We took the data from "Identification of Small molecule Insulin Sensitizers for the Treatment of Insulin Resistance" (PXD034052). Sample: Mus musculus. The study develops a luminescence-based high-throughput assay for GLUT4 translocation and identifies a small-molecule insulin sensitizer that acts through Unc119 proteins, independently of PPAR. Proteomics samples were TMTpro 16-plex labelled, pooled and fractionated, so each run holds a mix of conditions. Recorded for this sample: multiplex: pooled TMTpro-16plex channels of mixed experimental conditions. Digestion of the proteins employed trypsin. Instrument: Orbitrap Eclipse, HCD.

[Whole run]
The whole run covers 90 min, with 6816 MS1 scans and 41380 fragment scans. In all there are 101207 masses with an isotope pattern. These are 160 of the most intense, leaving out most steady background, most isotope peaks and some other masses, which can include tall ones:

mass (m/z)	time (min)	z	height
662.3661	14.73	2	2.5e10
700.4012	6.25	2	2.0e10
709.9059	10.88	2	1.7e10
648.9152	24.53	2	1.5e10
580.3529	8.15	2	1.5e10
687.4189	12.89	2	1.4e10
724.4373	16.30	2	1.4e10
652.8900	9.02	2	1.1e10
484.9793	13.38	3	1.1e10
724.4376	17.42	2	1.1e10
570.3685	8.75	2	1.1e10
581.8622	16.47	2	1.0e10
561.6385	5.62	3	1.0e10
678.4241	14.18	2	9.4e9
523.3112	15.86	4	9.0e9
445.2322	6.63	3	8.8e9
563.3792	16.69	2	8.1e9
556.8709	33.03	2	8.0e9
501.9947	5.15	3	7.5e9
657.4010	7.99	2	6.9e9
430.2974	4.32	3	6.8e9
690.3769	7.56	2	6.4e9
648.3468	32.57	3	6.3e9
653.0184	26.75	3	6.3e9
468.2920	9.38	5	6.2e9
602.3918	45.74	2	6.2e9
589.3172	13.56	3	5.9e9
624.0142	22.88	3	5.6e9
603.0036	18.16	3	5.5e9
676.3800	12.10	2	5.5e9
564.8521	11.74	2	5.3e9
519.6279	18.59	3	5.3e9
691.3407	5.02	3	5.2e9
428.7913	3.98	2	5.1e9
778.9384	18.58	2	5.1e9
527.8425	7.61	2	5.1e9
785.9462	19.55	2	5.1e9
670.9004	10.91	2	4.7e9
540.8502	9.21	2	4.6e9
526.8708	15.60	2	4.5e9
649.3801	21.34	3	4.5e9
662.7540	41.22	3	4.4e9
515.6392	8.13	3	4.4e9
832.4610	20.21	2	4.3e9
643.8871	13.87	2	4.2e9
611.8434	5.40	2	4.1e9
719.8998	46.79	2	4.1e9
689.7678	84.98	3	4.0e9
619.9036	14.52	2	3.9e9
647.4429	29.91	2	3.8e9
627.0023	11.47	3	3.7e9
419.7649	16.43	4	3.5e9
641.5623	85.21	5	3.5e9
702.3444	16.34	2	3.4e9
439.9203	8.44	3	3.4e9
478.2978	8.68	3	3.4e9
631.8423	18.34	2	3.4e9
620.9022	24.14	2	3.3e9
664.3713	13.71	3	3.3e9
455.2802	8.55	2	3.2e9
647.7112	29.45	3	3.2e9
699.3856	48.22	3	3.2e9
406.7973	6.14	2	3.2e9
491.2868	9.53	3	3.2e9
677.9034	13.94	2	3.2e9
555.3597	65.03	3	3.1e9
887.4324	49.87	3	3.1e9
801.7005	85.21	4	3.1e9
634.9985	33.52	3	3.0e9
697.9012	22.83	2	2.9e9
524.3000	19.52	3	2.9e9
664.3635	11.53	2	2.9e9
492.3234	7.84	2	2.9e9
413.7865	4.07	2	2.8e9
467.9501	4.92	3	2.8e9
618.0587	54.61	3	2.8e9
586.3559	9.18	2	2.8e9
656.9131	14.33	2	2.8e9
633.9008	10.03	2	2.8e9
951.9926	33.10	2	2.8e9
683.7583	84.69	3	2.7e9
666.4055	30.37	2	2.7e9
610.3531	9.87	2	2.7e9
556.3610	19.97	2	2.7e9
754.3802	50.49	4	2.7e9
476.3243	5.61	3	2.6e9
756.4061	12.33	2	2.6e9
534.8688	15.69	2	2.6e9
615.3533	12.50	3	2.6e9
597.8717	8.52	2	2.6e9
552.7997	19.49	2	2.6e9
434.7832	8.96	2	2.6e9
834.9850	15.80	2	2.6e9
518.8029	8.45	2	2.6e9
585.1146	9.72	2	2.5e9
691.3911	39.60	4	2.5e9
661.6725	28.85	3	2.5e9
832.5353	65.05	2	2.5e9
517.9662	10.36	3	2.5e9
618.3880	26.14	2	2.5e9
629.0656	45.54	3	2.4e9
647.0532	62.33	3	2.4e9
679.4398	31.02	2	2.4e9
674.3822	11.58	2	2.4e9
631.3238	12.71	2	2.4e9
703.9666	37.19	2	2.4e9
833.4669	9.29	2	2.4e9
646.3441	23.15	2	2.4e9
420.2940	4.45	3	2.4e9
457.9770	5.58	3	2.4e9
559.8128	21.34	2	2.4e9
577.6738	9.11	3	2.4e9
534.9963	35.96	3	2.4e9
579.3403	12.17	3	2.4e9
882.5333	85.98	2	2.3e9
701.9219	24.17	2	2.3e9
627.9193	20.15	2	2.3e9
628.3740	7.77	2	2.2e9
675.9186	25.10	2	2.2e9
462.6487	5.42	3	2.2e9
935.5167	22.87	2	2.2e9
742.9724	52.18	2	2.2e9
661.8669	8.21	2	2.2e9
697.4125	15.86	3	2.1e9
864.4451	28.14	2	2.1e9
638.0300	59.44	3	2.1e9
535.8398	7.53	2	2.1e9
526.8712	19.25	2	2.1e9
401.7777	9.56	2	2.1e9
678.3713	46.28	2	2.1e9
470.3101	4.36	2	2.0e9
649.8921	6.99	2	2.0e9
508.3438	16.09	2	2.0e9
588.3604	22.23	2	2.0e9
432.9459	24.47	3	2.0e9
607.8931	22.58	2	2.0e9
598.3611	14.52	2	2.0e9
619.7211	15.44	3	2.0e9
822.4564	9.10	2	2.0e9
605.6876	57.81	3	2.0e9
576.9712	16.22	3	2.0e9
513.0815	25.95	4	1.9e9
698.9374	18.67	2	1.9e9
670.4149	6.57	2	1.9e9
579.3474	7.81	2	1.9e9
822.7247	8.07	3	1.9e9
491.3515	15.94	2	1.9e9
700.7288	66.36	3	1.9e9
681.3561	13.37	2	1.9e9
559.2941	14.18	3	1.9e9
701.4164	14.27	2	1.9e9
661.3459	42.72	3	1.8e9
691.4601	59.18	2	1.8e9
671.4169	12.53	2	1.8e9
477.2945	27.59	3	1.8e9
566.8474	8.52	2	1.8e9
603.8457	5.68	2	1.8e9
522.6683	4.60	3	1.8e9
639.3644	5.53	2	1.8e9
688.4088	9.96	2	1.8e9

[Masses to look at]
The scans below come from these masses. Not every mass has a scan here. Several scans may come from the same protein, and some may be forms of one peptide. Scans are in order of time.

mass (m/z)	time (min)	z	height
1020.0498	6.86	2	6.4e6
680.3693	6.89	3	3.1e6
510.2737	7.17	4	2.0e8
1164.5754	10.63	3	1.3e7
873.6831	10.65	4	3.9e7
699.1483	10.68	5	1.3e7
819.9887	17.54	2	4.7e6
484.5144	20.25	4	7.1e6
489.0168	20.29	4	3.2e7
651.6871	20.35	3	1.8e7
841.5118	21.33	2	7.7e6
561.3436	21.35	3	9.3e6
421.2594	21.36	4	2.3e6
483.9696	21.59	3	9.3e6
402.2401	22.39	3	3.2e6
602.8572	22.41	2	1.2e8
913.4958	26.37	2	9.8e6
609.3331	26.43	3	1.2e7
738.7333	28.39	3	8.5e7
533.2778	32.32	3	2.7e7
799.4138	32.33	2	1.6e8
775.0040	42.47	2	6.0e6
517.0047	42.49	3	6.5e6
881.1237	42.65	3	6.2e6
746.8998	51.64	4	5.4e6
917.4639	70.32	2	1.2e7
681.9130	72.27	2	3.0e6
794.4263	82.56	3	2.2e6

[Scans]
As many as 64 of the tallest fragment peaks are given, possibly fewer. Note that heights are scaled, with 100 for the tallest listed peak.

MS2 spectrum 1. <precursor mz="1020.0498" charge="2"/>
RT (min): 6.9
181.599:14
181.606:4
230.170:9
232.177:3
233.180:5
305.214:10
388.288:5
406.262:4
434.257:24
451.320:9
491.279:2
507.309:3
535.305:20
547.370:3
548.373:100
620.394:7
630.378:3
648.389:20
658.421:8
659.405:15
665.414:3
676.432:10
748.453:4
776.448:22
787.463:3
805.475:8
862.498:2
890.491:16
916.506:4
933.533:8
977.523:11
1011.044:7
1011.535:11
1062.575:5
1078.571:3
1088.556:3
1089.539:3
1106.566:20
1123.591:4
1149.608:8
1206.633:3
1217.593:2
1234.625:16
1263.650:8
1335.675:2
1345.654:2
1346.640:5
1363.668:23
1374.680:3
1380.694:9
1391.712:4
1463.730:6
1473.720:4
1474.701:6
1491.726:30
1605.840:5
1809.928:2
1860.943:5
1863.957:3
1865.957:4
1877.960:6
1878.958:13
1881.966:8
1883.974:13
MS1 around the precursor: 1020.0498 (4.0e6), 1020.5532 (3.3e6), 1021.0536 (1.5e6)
Peptide call: (+304.21)-ETLQNSEQEQPK(+304.21)
ID confidence: very high
Other candidates: none found
Identified fragments: {"cleaved tag": 305.214, "a1": 406.262, "b1": 434.257, "y1": 451.320, "a2": 507.309, "b2": 535.305, "y2": 548.373, "a3": 620.394, "b3-H2O": 630.378, "b3": 648.389, "y3-H2O": 658.421, "y3-NH3": 659.405, "y3": 676.432, "a4": 748.453, "b4": 776.448, "y4-H2O": 787.463, "y4": 805.475, "a5": 862.498, "b5": 890.491, "y5-NH3": 916.506, "y5": 933.533, "b6": 977.523, "p-H2O²⁺": 1011.044, "p-NH3²⁺": 1011.535, "y6": 1062.575, "a7": 1078.571, "b7-H2O": 1088.556, "b7-NH3": 1089.539, "b7": 1106.566, "y7": 1149.608, "a8": 1206.633, "b8-NH3": 1217.593, "b8": 1234.625, "y8": 1263.650, "a9": 1335.675, "b9-H2O": 1345.654, "b9-NH3": 1346.640, "b9": 1363.668, "y9-NH3": 1374.680, "y9": 1391.712, "a10": 1463.730, "b10-H2O": 1473.720, "b10-NH3": 1474.701, "b10": 1491.726, "y11": 1605.840}

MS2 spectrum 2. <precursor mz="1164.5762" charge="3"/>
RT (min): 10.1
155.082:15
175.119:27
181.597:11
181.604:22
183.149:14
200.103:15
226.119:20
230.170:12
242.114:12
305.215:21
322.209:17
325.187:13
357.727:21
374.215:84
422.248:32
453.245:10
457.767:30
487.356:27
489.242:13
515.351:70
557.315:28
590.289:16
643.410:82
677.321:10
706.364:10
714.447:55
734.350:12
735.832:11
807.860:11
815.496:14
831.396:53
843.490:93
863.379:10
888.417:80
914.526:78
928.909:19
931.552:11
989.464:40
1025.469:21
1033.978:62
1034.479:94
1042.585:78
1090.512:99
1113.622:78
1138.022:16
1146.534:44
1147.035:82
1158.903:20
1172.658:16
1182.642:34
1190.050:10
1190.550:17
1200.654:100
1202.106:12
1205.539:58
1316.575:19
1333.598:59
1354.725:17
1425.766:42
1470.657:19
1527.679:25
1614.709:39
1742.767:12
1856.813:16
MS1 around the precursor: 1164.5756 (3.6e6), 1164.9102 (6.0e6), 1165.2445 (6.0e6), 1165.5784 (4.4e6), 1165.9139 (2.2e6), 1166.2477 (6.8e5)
Peptide call: (+304.21)-PIQAEAQASPGAPINQSGHQDTTGPGSTDAQR
ID confidence: very high
Other candidates: none found
Identified fragments: {"PG internal": 155.082, "y1": 175.119, "QA internal": 200.103, "PGA internal": 226.119, "SPG internal": 242.114, "cleaved tag": 305.215, "PIN internal": 325.187, "y3": 374.215, "PINQ internal": 453.245, "a2": 487.356, "y4": 489.242, "b2": 515.351, "y5": 590.289, "b3": 643.410, "y6": 677.321, "b4": 714.447, "y7": 734.350, "y14²⁺": 735.832, "y16²⁺": 807.860, "a5": 815.496, "y8": 831.396, "b5": 843.490, "y17-NH3²⁺": 863.379, "y9": 888.417, "b6": 914.526, "y18²⁺": 928.909, "y10": 989.464, "y20-NH3²⁺": 1025.469, "y20²⁺": 1033.978, "y20²⁺ 13C": 1034.479, "b7": 1042.585, "y11": 1090.512, "b8": 1113.622, "y23-NH3²⁺": 1138.022, "y23²⁺": 1146.534, "y23²⁺ 13C": 1147.035, "p-NH3³⁺": 1158.903, "a9": 1172.658, "b9-H2O": 1182.642, "y24²⁺": 1190.050, "y24²⁺ 13C": 1190.550, "b9": 1200.654, "y12": 1205.539, "y13-NH3": 1316.575, "y13": 1333.598, "b11": 1354.725, "b12": 1425.766, "y14": 1470.657, "y15": 1527.679, "y16": 1614.709, "y17": 1742.767, "y18": 1856.813}

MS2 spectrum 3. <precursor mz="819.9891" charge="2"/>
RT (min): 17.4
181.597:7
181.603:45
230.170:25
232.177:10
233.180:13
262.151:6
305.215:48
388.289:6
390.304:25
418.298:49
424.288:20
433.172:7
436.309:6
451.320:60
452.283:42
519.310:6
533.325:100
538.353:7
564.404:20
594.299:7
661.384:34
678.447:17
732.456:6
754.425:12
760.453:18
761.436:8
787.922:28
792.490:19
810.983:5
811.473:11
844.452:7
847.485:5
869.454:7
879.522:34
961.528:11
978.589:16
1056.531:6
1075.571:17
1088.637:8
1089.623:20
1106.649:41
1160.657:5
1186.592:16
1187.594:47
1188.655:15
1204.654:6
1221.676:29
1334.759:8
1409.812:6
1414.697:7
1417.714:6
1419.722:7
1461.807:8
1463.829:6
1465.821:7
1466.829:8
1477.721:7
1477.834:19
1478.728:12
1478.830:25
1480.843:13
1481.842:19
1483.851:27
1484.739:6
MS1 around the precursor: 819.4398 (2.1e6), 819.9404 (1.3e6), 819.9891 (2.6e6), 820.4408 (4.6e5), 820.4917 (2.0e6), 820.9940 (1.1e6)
Peptide call: (+304.21)-LN(+0.98)QVSNNIK(+304.21)
ID confidence: very high
Other candidates: none found
Identified fragments: {"cleaved tag": 305.215, "a1": 390.304, "b1": 418.298, "y1": 451.320, "b2": 533.325, "y2": 564.404, "b3": 661.384, "y3": 678.447, "a4": 732.456, "b4": 760.453, "y4": 792.490, "p-H2O²⁺": 810.983, "p-NH3²⁺": 811.473, "b5": 847.485, "y5": 879.522, "b6": 961.528, "y6": 978.589, "b7": 1075.571, "y7-H2O": 1088.637, "y7-NH3": 1089.623, "y7": 1106.649, "a8": 1160.657, "b8": 1188.655, "y8-NH3": 1204.654, "y8": 1221.676}

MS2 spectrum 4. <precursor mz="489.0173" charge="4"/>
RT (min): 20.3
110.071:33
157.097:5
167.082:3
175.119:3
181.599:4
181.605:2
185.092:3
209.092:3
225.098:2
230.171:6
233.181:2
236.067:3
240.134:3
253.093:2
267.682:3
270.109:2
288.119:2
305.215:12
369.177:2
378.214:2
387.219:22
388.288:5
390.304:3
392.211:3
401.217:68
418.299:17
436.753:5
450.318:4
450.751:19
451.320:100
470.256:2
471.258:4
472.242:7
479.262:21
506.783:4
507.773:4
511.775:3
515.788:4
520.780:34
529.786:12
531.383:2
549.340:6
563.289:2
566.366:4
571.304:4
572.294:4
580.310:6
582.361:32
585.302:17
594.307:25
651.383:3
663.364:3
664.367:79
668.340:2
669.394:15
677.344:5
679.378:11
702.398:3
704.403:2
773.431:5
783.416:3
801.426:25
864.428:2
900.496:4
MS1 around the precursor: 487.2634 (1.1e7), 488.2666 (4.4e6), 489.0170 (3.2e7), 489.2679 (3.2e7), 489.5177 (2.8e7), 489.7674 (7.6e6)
Peptide call: (+304.21)-LMDHVGTEPSMK(+304.21)
ID confidence: very high
Other candidates: none found
Identified fragments: {"imm H": 110.071, "VG internal": 157.097, "PS-H2O internal": 167.082, "PS internal": 185.092, "DH-CO internal": 225.098, "DH internal": 253.093, "GTE-H2O internal": 270.109, "GTE internal": 288.119, "cleaved tag": 305.215, "a1": 390.304, "b4-H2O²⁺": 392.211, "b4²⁺": 401.217, "b1": 418.299, "b5²⁺": 450.751, "y1": 451.320, "b6-H2O²⁺": 470.256, "b6²⁺": 479.262, "b7-H2O²⁺": 520.780, "b7²⁺": 529.786, "b2": 549.340, "y2": 582.361, "b8-H2O²⁺": 585.302, "b8²⁺": 594.307, "y3-H2O": 651.383, "b3": 664.367, "y3": 669.394, "b10-H2O²⁺": 677.344, "a4": 773.431, "b4-H2O": 783.416, "b4": 801.426, "b5": 900.496}

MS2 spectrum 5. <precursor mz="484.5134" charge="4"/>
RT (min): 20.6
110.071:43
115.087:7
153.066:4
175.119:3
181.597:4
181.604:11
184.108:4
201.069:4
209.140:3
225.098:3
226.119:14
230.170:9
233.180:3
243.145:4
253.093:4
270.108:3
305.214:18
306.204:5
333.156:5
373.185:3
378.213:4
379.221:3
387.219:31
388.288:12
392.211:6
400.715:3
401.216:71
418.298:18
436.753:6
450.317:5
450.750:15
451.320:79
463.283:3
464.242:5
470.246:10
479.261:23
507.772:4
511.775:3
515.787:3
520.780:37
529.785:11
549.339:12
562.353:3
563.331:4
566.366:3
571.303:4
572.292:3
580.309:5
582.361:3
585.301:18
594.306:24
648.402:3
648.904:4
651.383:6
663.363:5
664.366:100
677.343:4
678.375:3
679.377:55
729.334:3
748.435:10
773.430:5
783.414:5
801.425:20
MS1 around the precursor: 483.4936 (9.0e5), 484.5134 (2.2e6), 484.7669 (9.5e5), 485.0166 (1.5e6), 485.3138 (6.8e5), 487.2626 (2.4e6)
Compared with scan 4, the neutral mass is about 18.02 Da lighter. Recurring here: that scan's b4, b4²⁺, b5²⁺, b6²⁺, b7²⁺, b8²⁺, y1 and y2. Moved by the same mass: that scan's y3 to 651.383.
Peptide call: (+304.21)-LMDHVGTEPS(-18.01)MK(+304.21)
ID confidence: high
Other candidates: none found
Identified fragments: {"imm H": 110.071, "S(-18.01)M internal": 201.069, "DH-CO internal": 225.098, "DH internal": 253.093, "cleaved tag": 305.214, "b4-H2O²⁺": 392.211, "b4²⁺": 401.216, "b1": 418.298, "b5²⁺": 450.750, "y1": 451.320, "b6²⁺": 479.261, "b7-H2O²⁺": 520.780, "b7²⁺": 529.785, "b2": 549.339, "y2": 582.361, "b8-H2O²⁺": 585.301, "b8²⁺": 594.306, "y3": 651.383, "b3": 664.366, "b10²⁺": 677.343, "y4": 748.435, "a4": 773.430, "b4-H2O": 783.414, "b4": 801.425}

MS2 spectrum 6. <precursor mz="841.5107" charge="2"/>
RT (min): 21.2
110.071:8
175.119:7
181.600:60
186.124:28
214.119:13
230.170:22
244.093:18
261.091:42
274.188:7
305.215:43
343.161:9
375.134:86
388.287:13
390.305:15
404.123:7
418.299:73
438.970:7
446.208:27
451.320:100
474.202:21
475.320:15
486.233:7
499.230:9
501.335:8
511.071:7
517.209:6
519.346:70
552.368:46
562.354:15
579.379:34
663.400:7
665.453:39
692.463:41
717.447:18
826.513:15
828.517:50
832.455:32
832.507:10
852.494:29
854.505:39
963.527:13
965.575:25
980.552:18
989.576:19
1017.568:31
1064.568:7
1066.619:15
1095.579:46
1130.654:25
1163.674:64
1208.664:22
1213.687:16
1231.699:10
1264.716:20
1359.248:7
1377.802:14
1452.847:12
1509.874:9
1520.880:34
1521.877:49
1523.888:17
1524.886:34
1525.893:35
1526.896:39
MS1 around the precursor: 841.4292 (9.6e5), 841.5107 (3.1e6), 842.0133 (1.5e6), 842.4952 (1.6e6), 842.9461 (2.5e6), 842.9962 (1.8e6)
Peptide call: (+304.21)-LTPTHYLTK(+304.21)
ID confidence: very high
Other candidates: none found
Identified fragments: {"imm H": 110.071, "cleaved tag": 305.215, "a1": 390.305, "b1": 418.299, "y1": 451.320, "PTHY internal": 499.230, "b2-H2O": 501.335, "b2": 519.346, "y2": 552.368, "y3": 665.453, "b4": 717.447, "a5": 826.513, "y4": 828.517, "p-H2O²⁺": 832.507, "b5": 854.505, "y5": 965.575, "a6": 989.576, "b6": 1017.568, "y6": 1066.619, "b7": 1130.654, "y7": 1163.674, "b8-H2O": 1213.687, "b8": 1231.699, "y8": 1264.716}

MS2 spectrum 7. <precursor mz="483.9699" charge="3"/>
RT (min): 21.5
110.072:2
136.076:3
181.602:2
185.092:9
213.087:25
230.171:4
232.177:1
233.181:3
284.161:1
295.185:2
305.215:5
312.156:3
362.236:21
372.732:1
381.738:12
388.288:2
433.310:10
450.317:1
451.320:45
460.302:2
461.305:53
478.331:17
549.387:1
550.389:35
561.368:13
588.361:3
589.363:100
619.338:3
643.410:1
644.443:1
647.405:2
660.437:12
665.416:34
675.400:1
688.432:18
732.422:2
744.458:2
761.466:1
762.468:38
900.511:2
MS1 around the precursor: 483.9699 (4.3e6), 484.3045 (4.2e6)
Peptide call: (+304.21)-GVQVPDVK(+304.21)
ID confidence: very high
Other candidates: none found
Identified fragments: {"PD-CO internal": 185.092, "PD internal": 213.087, "cleaved tag": 305.215, "VPD internal": 312.156, "b1": 362.236, "y4-H2O²⁺": 372.732, "y4²⁺": 381.738, "a2": 433.310, "y1": 451.320, "b2": 461.305, "y2": 550.389, "a3": 561.368, "b3": 589.363, "y3-H2O": 647.405, "a4": 660.437, "y3": 665.416, "b4": 688.432, "y4-H2O": 744.458, "y4": 762.468, "b6": 900.511}

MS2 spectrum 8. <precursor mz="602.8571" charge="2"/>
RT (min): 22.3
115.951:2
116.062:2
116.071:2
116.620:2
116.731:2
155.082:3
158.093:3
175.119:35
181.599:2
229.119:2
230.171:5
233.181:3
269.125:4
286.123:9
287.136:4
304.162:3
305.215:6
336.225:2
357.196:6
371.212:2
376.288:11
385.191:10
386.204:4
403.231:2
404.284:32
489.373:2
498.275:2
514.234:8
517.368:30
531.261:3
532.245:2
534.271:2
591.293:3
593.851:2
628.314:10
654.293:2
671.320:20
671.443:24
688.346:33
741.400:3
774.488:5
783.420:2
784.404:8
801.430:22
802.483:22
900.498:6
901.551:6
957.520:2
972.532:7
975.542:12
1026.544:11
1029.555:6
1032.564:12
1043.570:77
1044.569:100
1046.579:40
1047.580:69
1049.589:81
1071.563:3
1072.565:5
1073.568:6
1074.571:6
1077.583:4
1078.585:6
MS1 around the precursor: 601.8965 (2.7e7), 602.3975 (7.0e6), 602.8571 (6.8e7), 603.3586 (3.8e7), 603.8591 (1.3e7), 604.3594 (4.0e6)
Peptide call: (+304.21)-VLPGMVER
ID confidence: very high
Other candidates: none found
Identified fragments: {"y1-NH3": 158.093, "y1": 175.119, "PGM internal": 286.123, "y2-NH3": 287.136, "y2": 304.162, "cleaved tag": 305.215, "a1": 376.288, "PGMV internal": 385.191, "y3-NH3": 386.204, "y3": 403.231, "b1": 404.284, "a2": 489.373, "PGMVE internal": 514.234, "b2": 517.368, "y4": 534.271, "y5": 591.293, "p-H2O²⁺": 593.851, "y6-NH3": 671.320, "b4": 671.443, "y6": 688.346, "a5": 774.488, "y7-H2O": 783.420, "y7-NH3": 784.404, "y7": 801.430, "b5": 802.483, "b6": 901.551}

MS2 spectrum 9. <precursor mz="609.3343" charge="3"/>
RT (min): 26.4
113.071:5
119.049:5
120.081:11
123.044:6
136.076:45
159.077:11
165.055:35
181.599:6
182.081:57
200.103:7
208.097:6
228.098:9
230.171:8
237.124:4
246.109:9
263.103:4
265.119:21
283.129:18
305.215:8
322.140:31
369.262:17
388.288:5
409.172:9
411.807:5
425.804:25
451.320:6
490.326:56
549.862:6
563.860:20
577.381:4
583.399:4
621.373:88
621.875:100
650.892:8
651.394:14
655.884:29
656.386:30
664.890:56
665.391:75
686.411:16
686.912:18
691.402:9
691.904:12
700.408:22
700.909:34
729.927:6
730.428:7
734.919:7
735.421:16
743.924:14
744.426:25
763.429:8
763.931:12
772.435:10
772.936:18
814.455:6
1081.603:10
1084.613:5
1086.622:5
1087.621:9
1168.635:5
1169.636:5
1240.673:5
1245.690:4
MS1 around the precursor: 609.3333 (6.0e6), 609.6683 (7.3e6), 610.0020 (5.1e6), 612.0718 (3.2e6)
Peptide call: (+304.21)-K(+304.21)IEFDSASGTY
ID confidence: very high
Other candidates: none found
Identified fragments: {"imm F": 120.081, "imm Y": 136.076, "SA internal": 159.077, "y1": 182.081, "SAS-H2O internal": 228.098, "SAS internal": 246.109, "FD internal": 263.103, "y2-H2O": 265.119, "y2": 283.129, "cleaved tag": 305.215, "y3-H2O": 322.140, "b1²⁺": 369.262, "y4-H2O": 409.172, "b2²⁺": 425.804, "b3²⁺": 490.326, "b4²⁺": 563.860, "b5²⁺": 621.373, "b5²⁺ 13C": 621.875, "b6-H2O²⁺": 655.884, "b6-H2O²⁺ 13C": 656.386, "b6²⁺": 664.890, "b6²⁺ 13C": 665.391, "b7-H2O²⁺": 691.402, "b7-H2O²⁺ 13C": 691.904, "b7²⁺": 700.408, "b7²⁺ 13C": 700.909, "b8-H2O²⁺": 734.919, "b8²⁺": 743.924, "b8²⁺ 13C": 744.426, "b9-H2O²⁺": 763.429, "b9-H2O²⁺ 13C": 763.931, "b9²⁺": 772.435, "b9²⁺ 13C": 772.936}

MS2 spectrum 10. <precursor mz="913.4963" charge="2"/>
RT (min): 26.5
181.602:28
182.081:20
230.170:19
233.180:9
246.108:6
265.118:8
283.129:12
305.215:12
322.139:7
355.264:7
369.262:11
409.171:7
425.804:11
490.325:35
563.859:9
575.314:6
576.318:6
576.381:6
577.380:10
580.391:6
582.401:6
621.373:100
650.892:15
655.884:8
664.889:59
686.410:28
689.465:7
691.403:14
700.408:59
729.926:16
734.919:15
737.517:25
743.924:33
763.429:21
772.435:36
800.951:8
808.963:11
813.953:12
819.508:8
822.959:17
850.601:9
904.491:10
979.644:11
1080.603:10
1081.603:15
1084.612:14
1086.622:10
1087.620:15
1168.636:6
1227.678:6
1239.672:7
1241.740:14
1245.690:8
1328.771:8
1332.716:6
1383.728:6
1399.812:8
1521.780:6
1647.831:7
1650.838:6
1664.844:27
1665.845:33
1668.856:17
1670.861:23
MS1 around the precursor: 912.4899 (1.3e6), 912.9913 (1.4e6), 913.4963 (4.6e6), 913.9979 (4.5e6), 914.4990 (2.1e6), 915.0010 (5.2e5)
Same neutral mass as scan 9, in a different charge state and at about the same time. The peaks in common include that scan's b5²⁺, b6²⁺, b7²⁺, b8²⁺, b9²⁺, y1 and y2.
Peptide call: (+304.21)-K(+304.21)IEFDSASGTY
ID confidence: very high
Other candidates: none found
Identified fragments: {"y1": 182.081, "SAS internal": 246.108, "y2-H2O": 265.118, "y2": 283.129, "cleaved tag": 305.215, "y3-H2O": 322.139, "y4-H2O": 409.171, "b5²⁺": 621.373, "b6-H2O²⁺": 655.884, "b6²⁺": 664.889, "b7-H2O²⁺": 691.403, "b7²⁺": 700.408, "b8-H2O²⁺": 734.919, "b1": 737.517, "b8²⁺": 743.924, "b9-H2O²⁺": 763.429, "b9²⁺": 772.435, "b10-H2O²⁺": 813.953, "b10²⁺": 822.959, "b2": 850.601, "p-H2O²⁺": 904.491, "b3": 979.644, "b5": 1241.740, "b6": 1328.771, "b7": 1399.812}

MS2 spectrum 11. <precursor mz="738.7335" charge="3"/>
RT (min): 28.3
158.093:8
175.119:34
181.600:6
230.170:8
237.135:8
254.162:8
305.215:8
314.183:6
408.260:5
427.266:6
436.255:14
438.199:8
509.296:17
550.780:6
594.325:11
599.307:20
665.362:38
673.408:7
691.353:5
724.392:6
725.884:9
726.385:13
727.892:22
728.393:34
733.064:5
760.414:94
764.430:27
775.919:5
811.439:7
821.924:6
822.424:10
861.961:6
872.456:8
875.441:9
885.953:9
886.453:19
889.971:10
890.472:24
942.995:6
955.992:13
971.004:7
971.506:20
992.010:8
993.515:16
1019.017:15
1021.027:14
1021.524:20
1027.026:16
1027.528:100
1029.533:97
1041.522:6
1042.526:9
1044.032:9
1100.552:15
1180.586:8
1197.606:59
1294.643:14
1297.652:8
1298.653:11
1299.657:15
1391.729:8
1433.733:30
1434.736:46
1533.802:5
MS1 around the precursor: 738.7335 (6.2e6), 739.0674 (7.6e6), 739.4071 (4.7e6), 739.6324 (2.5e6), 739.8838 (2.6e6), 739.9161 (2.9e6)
Peptide call: (+304.21)-MGTAVPRPPQDMGQLGVR
ID confidence: very high
Other candidates: none found
Identified fragments: {"y1-NH3": 158.093, "y1": 175.119, "PR internal": 254.162, "cleaved tag": 305.215, "y3-NH3": 314.183, "a1": 408.260, "y4-NH3": 427.266, "b1": 436.255, "PPQD internal": 438.199, "b7²⁺": 509.296, "y10²⁺": 550.780, "b3": 594.325, "y11²⁺": 599.307, "b4": 665.362, "PRPPQD internal": 691.353, "y13²⁺": 725.884, "y13²⁺ 13C": 726.385, "b11²⁺": 727.892, "b11²⁺ 13C": 728.393, "p-NH3³⁺": 733.064, "y7": 760.414, "b5": 764.430, "b13²⁺": 821.924, "b13²⁺ 13C": 822.424, "y8": 875.441, "b14²⁺": 885.953, "b14²⁺ 13C": 886.453, "y17²⁺": 889.971, "b16²⁺": 971.004, "y10": 1100.552, "y11-NH3": 1180.586, "y11": 1197.606, "y13-NH3": 1433.733, "y13-NH3 13C": 1434.736}

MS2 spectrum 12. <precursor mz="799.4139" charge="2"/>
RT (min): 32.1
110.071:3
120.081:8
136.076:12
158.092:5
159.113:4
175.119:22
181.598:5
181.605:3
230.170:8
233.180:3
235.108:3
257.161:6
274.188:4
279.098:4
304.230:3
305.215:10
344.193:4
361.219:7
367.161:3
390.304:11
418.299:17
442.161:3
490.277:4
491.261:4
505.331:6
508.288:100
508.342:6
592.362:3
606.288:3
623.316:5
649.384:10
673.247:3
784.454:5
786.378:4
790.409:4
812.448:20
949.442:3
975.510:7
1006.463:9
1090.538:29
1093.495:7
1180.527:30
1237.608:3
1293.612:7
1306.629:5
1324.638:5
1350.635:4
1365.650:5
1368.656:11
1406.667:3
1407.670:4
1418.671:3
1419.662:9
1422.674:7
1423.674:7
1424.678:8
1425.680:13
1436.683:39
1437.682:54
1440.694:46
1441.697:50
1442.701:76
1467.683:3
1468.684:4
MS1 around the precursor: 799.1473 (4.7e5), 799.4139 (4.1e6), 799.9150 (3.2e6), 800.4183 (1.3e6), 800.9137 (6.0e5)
Peptide call: (+304.21)-LSSGYYDFSVR
ID confidence: very high
Other candidates: none found
Identified fragments: {"imm F": 120.081, "imm Y": 136.076, "y1-NH3": 158.092, "y1": 175.119, "FS internal": 235.108, "y2-NH3": 257.161, "y2": 274.188, "YD internal": 279.098, "cleaved tag": 305.215, "y3-NH3": 344.193, "y3": 361.219, "a1": 390.304, "b1": 418.299, "YYD internal": 442.161, "y4-H2O": 490.277, "y4-NH3": 491.261, "b2": 505.331, "y4": 508.288, "b3": 592.362, "y5-NH3": 606.288, "y5": 623.316, "b4": 649.384, "a5": 784.454, "y6": 786.378, "p-H2O²⁺": 790.409, "b5": 812.448, "y7": 949.442, "b6": 975.510, "y8": 1006.463, "b7": 1090.538, "y9": 1093.495, "y10": 1180.527, "b8": 1237.608, "b9-H2O": 1306.629, "b9": 1324.638}

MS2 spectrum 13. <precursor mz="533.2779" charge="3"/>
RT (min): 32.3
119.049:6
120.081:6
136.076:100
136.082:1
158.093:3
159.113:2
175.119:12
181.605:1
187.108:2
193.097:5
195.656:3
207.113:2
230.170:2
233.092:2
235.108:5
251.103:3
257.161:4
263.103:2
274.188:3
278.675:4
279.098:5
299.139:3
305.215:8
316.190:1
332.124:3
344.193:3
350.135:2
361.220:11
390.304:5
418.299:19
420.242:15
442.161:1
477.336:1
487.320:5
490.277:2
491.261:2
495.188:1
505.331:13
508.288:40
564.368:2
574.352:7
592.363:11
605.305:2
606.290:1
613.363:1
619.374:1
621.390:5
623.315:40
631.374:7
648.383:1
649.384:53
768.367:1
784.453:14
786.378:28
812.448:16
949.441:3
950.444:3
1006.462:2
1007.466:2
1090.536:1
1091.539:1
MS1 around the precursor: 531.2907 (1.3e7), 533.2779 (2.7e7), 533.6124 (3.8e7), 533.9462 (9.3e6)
The same neutral mass as scan 12, at another charge and at about the same time. Recurring here: scan 12's y1, y2, y3, y4, y5, y6, y7 and y8.
Peptide call: (+304.21)-LSSGYYDFSVR
ID confidence: very high
Other candidates: none found
Identified fragments: {"imm F": 120.081, "imm Y": 136.076, "y1-NH3": 158.093, "SV-CO internal": 159.113, "y1": 175.119, "SV internal": 187.108, "FS-CO internal": 207.113, "FS internal": 235.108, "YD-CO internal": 251.103, "y2-NH3": 257.161, "DF internal": 263.103, "y2": 274.188, "YD internal": 279.098, "cleaved tag": 305.215, "DFS-H2O internal": 332.124, "y3-NH3": 344.193, "DFS internal": 350.135, "y3": 361.220, "a1": 390.304, "b1": 418.299, "YYD internal": 442.161, "a2": 477.336, "b2-H2O": 487.320, "y4-H2O": 490.277, "y4-NH3": 491.261, "b2": 505.331, "y4": 508.288, "a3": 564.368, "b3-H2O": 574.352, "b3": 592.363, "y5-H2O": 605.305, "y5-NH3": 606.290, "a4": 621.390, "y5": 623.315, "b4-H2O": 631.374, "b4": 649.384, "y6-H2O": 768.367, "a5": 784.453, "y6": 786.378, "b5": 812.448, "y7": 949.441, "y7 13C": 950.444, "y8": 1006.462, "y8 13C": 1007.466, "b7": 1090.536, "b7 13C": 1091.539}

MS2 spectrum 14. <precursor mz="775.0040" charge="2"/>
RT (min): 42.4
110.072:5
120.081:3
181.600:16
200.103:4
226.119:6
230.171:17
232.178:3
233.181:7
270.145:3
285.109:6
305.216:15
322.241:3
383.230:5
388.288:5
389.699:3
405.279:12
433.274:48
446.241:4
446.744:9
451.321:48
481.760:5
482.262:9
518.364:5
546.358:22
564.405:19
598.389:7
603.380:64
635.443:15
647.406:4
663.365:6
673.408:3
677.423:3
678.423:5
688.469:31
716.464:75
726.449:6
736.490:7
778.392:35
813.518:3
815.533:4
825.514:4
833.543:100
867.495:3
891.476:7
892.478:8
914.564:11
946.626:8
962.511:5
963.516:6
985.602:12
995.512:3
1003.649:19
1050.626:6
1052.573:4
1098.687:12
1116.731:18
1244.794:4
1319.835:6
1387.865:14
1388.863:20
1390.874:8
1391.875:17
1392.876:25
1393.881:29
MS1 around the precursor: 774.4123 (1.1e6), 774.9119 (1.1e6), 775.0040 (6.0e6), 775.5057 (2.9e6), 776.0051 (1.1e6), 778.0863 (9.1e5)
Peptide call: (+304.21)-QLGLPTALK(+304.21)
ID confidence: very high
Other candidates: none found
Identified fragments: {"PTA internal": 270.145, "cleaved tag": 305.216, "LPTA internal": 383.230, "a1": 405.279, "b1": 433.274, "y1": 451.321, "a2": 518.364, "b2": 546.358, "y2": 564.405, "b3": 603.380, "y3": 635.443, "a4": 688.469, "b4": 716.464, "y4": 736.490, "b5": 813.518, "y5-H2O": 815.533, "y5": 833.543, "b6": 914.564, "y6": 946.626, "b7": 985.602, "y7": 1003.649, "b8": 1098.687, "y8": 1116.731}

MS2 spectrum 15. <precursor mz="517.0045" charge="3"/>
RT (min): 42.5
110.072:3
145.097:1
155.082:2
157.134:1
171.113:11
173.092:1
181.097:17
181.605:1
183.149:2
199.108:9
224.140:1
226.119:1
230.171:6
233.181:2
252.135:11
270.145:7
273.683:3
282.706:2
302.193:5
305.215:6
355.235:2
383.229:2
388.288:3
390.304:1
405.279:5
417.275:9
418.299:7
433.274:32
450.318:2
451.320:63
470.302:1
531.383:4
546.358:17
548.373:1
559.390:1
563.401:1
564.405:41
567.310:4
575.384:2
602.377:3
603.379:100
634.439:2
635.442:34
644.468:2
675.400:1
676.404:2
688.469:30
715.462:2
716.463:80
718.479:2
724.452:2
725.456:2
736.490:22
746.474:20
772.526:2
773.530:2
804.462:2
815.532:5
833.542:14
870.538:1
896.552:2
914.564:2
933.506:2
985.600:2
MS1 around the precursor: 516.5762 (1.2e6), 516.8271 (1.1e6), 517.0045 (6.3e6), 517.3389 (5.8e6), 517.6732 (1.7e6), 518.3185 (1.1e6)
The same neutral mass as scan 14, at another charge and at about the same time. The peaks in common include that scan's b4, b6, b7, y1, y2, y3, y4 and y5.
Peptide call: (+304.21)-QLGLPTALK(+304.21)
ID confidence: very high
Other candidates: none found
Identified fragments: {"TA-CO internal": 145.097, "TA-H2O internal": 155.082, "LG internal": 171.113, "TA internal": 173.092, "PT-H2O internal": 181.097, "PT internal": 199.108, "PTA-H2O internal": 252.135, "PTA internal": 270.145, "y2²⁺": 282.706, "cleaved tag": 305.215, "LPTA internal": 383.229, "a1": 405.279, "y5²⁺": 417.275, "b1": 433.274, "y1": 451.320, "b2": 546.358, "y2": 564.405, "a3": 575.384, "b3": 603.379, "y3": 635.442, "a4": 688.469, "b4": 716.463, "y4-H2O": 718.479, "y4": 736.490, "y5-H2O": 815.532, "y5": 833.542, "b6-H2O": 896.552, "b6": 914.564, "b7": 985.600}

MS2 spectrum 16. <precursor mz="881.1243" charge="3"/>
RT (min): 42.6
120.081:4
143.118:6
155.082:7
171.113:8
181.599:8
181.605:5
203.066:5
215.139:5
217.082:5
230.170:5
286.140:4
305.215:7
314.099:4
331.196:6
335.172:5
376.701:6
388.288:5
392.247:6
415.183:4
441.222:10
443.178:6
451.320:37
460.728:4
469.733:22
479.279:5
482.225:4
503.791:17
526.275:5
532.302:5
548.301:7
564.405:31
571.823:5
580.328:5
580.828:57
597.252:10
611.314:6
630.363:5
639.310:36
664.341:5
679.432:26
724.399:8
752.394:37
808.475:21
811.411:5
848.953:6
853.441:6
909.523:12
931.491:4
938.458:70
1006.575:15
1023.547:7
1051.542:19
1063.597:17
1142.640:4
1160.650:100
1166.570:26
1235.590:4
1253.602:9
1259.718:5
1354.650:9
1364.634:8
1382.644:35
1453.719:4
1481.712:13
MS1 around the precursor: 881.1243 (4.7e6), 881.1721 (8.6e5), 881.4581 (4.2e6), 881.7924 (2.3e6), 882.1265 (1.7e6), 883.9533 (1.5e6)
Peptide call: (+304.21)-SSC(+57.02)LEGLDSEVPGPTEDLK(+304.21)
ID confidence: very high
Other candidates: none found
Identified fragments: {"GL-CO internal": 143.118, "PG internal": 155.082, "GL internal": 171.113, "DS internal": 203.066, "SE internal": 217.082, "GLD internal": 286.140, "cleaved tag": 305.215, "b1": 392.247, "EGLD internal": 415.183, "PTED internal": 443.178, "y1": 451.320, "b2": 479.279, "PGPTE internal": 482.225, "y6²⁺": 503.791, "y7²⁺": 532.302, "y2": 564.405, "y8-H2O²⁺": 571.823, "y8²⁺": 580.828, "PGPTED internal": 597.252, "a3": 611.314, "y9²⁺": 630.363, "b3": 639.310, "y3": 679.432, "a4": 724.399, "b4": 752.394, "y4": 808.475, "y5": 909.523, "b6": 938.458, "y6": 1006.575, "a7": 1023.547, "b7": 1051.542, "y7": 1063.597, "y8-H2O": 1142.640, "y8": 1160.650, "b8": 1166.570, "b9-H2O": 1235.590, "b9": 1253.602, "y9": 1259.718, "a10": 1354.650, "b10-H2O": 1364.634, "b10": 1382.644, "a11": 1453.719, "b11": 1481.712}

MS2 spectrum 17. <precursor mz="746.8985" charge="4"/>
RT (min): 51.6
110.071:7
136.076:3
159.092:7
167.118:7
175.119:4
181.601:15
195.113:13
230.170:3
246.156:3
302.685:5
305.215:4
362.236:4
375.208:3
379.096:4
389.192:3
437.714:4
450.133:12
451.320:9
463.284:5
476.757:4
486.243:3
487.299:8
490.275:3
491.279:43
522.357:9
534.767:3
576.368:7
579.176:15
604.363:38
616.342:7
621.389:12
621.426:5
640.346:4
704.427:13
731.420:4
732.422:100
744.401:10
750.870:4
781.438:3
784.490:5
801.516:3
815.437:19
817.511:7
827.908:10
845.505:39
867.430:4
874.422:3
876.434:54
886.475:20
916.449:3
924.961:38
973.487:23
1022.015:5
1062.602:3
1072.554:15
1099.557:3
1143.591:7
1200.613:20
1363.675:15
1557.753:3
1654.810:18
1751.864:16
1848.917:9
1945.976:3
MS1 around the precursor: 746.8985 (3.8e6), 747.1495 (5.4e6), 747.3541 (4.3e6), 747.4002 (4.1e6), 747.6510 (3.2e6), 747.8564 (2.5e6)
Peptide call: (+304.21)-GELQLPPPPPPGHYGAWAAQELQAR
ID confidence: very high
Other candidates: none found
Identified fragments: {"imm H": 110.071, "imm Y": 136.076, "imm W": 159.092, "PP-CO internal": 167.118, "y1": 175.119, "PP internal": 195.113, "y2": 246.156, "cleaved tag": 305.215, "b1": 362.236, "PPGH internal": 389.192, "a2": 463.284, "PPPGH internal": 486.243, "y4": 487.299, "b2": 491.279, "a3": 576.368, "b3": 604.363, "y5": 616.342, "a4": 704.427, "b4": 732.422, "y6": 744.401, "y13²⁺": 750.870, "y7": 815.437, "a5": 817.511, "y15²⁺": 827.908, "b5": 845.505, "y16-H2O²⁺": 867.430, "y16²⁺": 876.434, "y8": 886.475, "y17-NH3²⁺": 916.449, "y17²⁺": 924.961, "y18²⁺": 973.487, "y19²⁺": 1022.015, "y9": 1072.554, "y10": 1143.591, "y11": 1200.613, "y12": 1363.675, "y14": 1557.753, "y15": 1654.810, "y16": 1751.864, "y17": 1848.917, "y18": 1945.976}

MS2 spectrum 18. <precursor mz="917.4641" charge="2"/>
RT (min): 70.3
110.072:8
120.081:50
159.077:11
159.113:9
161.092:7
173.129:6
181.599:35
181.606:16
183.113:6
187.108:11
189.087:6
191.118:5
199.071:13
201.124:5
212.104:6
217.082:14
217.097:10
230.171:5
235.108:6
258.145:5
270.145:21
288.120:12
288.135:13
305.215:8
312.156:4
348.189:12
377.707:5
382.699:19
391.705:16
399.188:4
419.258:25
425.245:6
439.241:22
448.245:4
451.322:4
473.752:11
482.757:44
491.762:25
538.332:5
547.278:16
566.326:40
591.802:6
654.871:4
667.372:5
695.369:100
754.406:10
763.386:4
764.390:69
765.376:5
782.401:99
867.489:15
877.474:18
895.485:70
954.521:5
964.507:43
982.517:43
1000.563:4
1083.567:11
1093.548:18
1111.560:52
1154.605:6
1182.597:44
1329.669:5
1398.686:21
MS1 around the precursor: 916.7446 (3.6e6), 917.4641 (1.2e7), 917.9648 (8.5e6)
Peptide call: (+304.21)-NFESLSEAFSVASAA
ID confidence: very high
Other candidates: none found
Identified fragments: {"imm F": 120.081, "AS internal": 159.077, "SV-CO internal": 159.113, "y2": 161.092, "SL-CO internal": 173.129, "SL-H2O internal": 183.113, "SV internal": 187.108, "ES-CO internal": 189.087, "ES-H2O internal": 199.071, "SL internal": 201.124, "ES internal": 217.082, "FS-H2O internal": 217.097, "FS internal": 235.108, "SVA internal": 258.145, "SEA internal": 288.120, "cleaved tag": 305.215, "b1": 419.258, "a2": 538.332, "b2": 566.326, "a3": 667.372, "b3": 695.369, "a4": 754.406, "b4-H2O": 764.390, "b4-NH3": 765.376, "b4": 782.401, "a5": 867.489, "b5-H2O": 877.474, "b5": 895.485, "a6": 954.521, "b6-H2O": 964.507, "b6": 982.517, "a7": 1083.567, "b7-H2O": 1093.548, "b7": 1111.560, "a8": 1154.605, "b8": 1182.597, "b9": 1329.669, "b10-H2O": 1398.686}

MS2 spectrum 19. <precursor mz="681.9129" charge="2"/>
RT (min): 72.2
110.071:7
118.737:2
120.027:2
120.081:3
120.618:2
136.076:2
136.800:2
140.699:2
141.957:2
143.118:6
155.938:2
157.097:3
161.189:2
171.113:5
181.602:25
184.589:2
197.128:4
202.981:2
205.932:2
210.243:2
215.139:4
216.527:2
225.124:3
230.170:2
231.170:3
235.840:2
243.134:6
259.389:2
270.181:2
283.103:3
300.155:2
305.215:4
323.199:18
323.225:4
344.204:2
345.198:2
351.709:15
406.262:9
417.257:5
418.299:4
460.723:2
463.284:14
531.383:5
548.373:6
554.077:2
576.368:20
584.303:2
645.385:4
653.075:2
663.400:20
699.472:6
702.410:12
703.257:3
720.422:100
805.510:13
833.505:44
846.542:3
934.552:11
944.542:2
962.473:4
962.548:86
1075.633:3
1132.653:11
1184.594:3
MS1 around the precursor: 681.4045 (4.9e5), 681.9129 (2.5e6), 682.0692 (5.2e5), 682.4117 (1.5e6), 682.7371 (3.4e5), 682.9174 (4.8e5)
Peptide call: (+304.21)-TGLSGLEIGVL
ID confidence: very high
Other candidates: none found
Identified fragments: {"GL-CO internal": 143.118, "GV internal": 157.097, "GL internal": 171.113, "LE-CO internal": 215.139, "LE-H2O internal": 225.124, "y2": 231.170, "LE internal": 243.134, "y3-H2O": 270.181, "GLE internal": 300.155, "cleaved tag": 305.215, "b1": 406.262, "b2": 463.284, "a3": 548.373, "b3": 576.368, "b4-H2O": 645.385, "b4": 663.400, "b5-H2O": 702.410, "b5": 720.422, "a6": 805.510, "b6": 833.505, "a7": 934.552, "b7-H2O": 944.542, "b7": 962.548, "b8": 1075.633, "b9": 1132.653}

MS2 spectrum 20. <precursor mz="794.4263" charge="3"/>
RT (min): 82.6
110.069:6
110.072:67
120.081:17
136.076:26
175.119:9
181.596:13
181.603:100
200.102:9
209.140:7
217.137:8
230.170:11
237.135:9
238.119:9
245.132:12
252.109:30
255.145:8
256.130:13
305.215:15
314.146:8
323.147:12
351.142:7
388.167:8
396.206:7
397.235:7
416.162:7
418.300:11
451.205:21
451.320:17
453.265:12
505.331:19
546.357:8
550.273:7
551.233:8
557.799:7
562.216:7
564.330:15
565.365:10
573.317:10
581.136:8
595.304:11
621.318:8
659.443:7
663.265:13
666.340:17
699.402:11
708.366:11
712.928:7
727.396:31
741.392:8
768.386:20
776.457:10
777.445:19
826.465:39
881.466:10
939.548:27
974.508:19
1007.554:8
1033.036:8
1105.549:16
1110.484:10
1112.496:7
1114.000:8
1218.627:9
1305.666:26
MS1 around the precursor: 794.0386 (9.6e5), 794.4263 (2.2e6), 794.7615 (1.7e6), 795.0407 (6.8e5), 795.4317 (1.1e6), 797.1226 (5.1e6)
Peptide call: (+304.21)-TTGYVIHSLMGSINSIMPR
ID confidence: very high
Other candidates: none found
Identified fragments: {"imm H": 110.072, "imm Y": 136.076, "y1": 175.119, "y2-NH3": 255.145, "cleaved tag": 305.215, "b3": 564.330, "b8-H2O²⁺": 573.317, "a4": 699.402, "b4": 727.396, "b5": 826.465, "b14-NH3²⁺": 881.466, "b6": 939.548, "y9": 974.508, "y10": 1105.549, "y11": 1218.627, "y12": 1305.666}

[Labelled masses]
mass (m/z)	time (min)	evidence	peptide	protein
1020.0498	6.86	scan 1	(+304.21)-ETLQNSEQEQPK(+304.21)	Lrrfip1
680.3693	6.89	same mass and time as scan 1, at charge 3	(+304.21)-ETLQNSEQEQPK(+304.21)	Lrrfip1
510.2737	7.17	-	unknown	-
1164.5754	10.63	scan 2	(+304.21)-PIQAEAQASPGAPINQSGHQDTTGPGSTDAQR	Lrrfip1
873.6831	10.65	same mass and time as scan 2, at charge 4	(+304.21)-PIQAEAQASPGAPINQSGHQDTTGPGSTDAQR	Lrrfip1
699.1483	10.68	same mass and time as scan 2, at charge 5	(+304.21)-PIQAEAQASPGAPINQSGHQDTTGPGSTDAQR	Lrrfip1
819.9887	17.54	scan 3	(+304.21)-LN(+0.98)QVSNNIK(+304.21)	Hsd17b12
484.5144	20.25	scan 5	(+304.21)-LMDHVGTEPS(-18.01)MK(+304.21)	Rpn2
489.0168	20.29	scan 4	(+304.21)-LMDHVGTEPSMK(+304.21)	Rpn2
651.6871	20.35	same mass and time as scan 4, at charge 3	(+304.21)-LMDHVGTEPSMK(+304.21)	Rpn2
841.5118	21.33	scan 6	(+304.21)-LTPTHYLTK(+304.21)	Rpn2
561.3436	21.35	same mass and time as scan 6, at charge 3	(+304.21)-LTPTHYLTK(+304.21)	Rpn2
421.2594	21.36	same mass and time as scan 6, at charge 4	(+304.21)-LTPTHYLTK(+304.21)	Rpn2
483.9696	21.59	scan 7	(+304.21)-GVQVPDVK(+304.21)	Rpn2
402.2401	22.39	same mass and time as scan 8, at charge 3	(+304.21)-VLPGMVER	Hsd17b12 (or a close relative)
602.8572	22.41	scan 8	(+304.21)-VLPGMVER	Hsd17b12 (or a close relative)
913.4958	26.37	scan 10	(+304.21)-K(+304.21)IEFDSASGTY	Rpn2
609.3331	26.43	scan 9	(+304.21)-K(+304.21)IEFDSASGTY	Rpn2
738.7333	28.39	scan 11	(+304.21)-MGTAVPRPPQDMGQLGVR	Sf3b2
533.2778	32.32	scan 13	(+304.21)-LSSGYYDFSVR	Rpn2
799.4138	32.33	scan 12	(+304.21)-LSSGYYDFSVR	Rpn2
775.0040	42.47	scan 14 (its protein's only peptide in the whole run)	(+304.21)-QLGLPTALK(+304.21)	Mrto4 (rests on one peptide)
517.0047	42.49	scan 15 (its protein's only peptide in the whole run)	(+304.21)-QLGLPTALK(+304.21)	Mrto4 (rests on one peptide)
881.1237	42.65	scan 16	(+304.21)-SSC(+57.02)LEGLDSEVPGPTEDLK(+304.21)	Lrrfip1
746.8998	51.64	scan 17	(+304.21)-GELQLPPPPPPGHYGAWAAQELQAR	Sf3b2
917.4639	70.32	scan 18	(+304.21)-NFESLSEAFSVASAA	Rpn2
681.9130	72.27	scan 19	(+304.21)-TGLSGLEIGVL	Hsd17b12
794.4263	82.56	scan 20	(+304.21)-TTGYVIHSLMGSINSIMPR	Hsd17b12

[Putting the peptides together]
- Scans 1, 2 and 16: 3 peptides of Leucine-rich repeat flightless-interacting protein 1 (Lrrfip1, Q3UZ39). These scans cover residues 260-271, 352-370 and 493-524 of its 729 residues.
- Scans 3, 8, 19 and 20: 4 peptides of Very-long-chain 3-oxoacyl-CoA reductase (Hsd17b12, O70503). These scans cover residues 87-95, 120-130, 172-179 and 269-287 of its 312 residues. 1 of the peptides could also come from a close relative.
- Scans 4, 5, 6, 7, 9, 10, 12, 13 and 18: 6 peptides of Dolichyl-diphosphooligosaccharide--protein glycosyltransferase subunit 2 (Rpn2, Q9DBG6). These scans cover residues 23-31, 62-69, 218-229, 245-259, 341-351 and 469-479 of its 631 residues.
- Scans 11 and 17: 2 peptides of Splicing factor 3B subunit 2 (Sf3b2, Q3UJB0). These scans cover residues 11-35 and 182-199 of its 878 residues.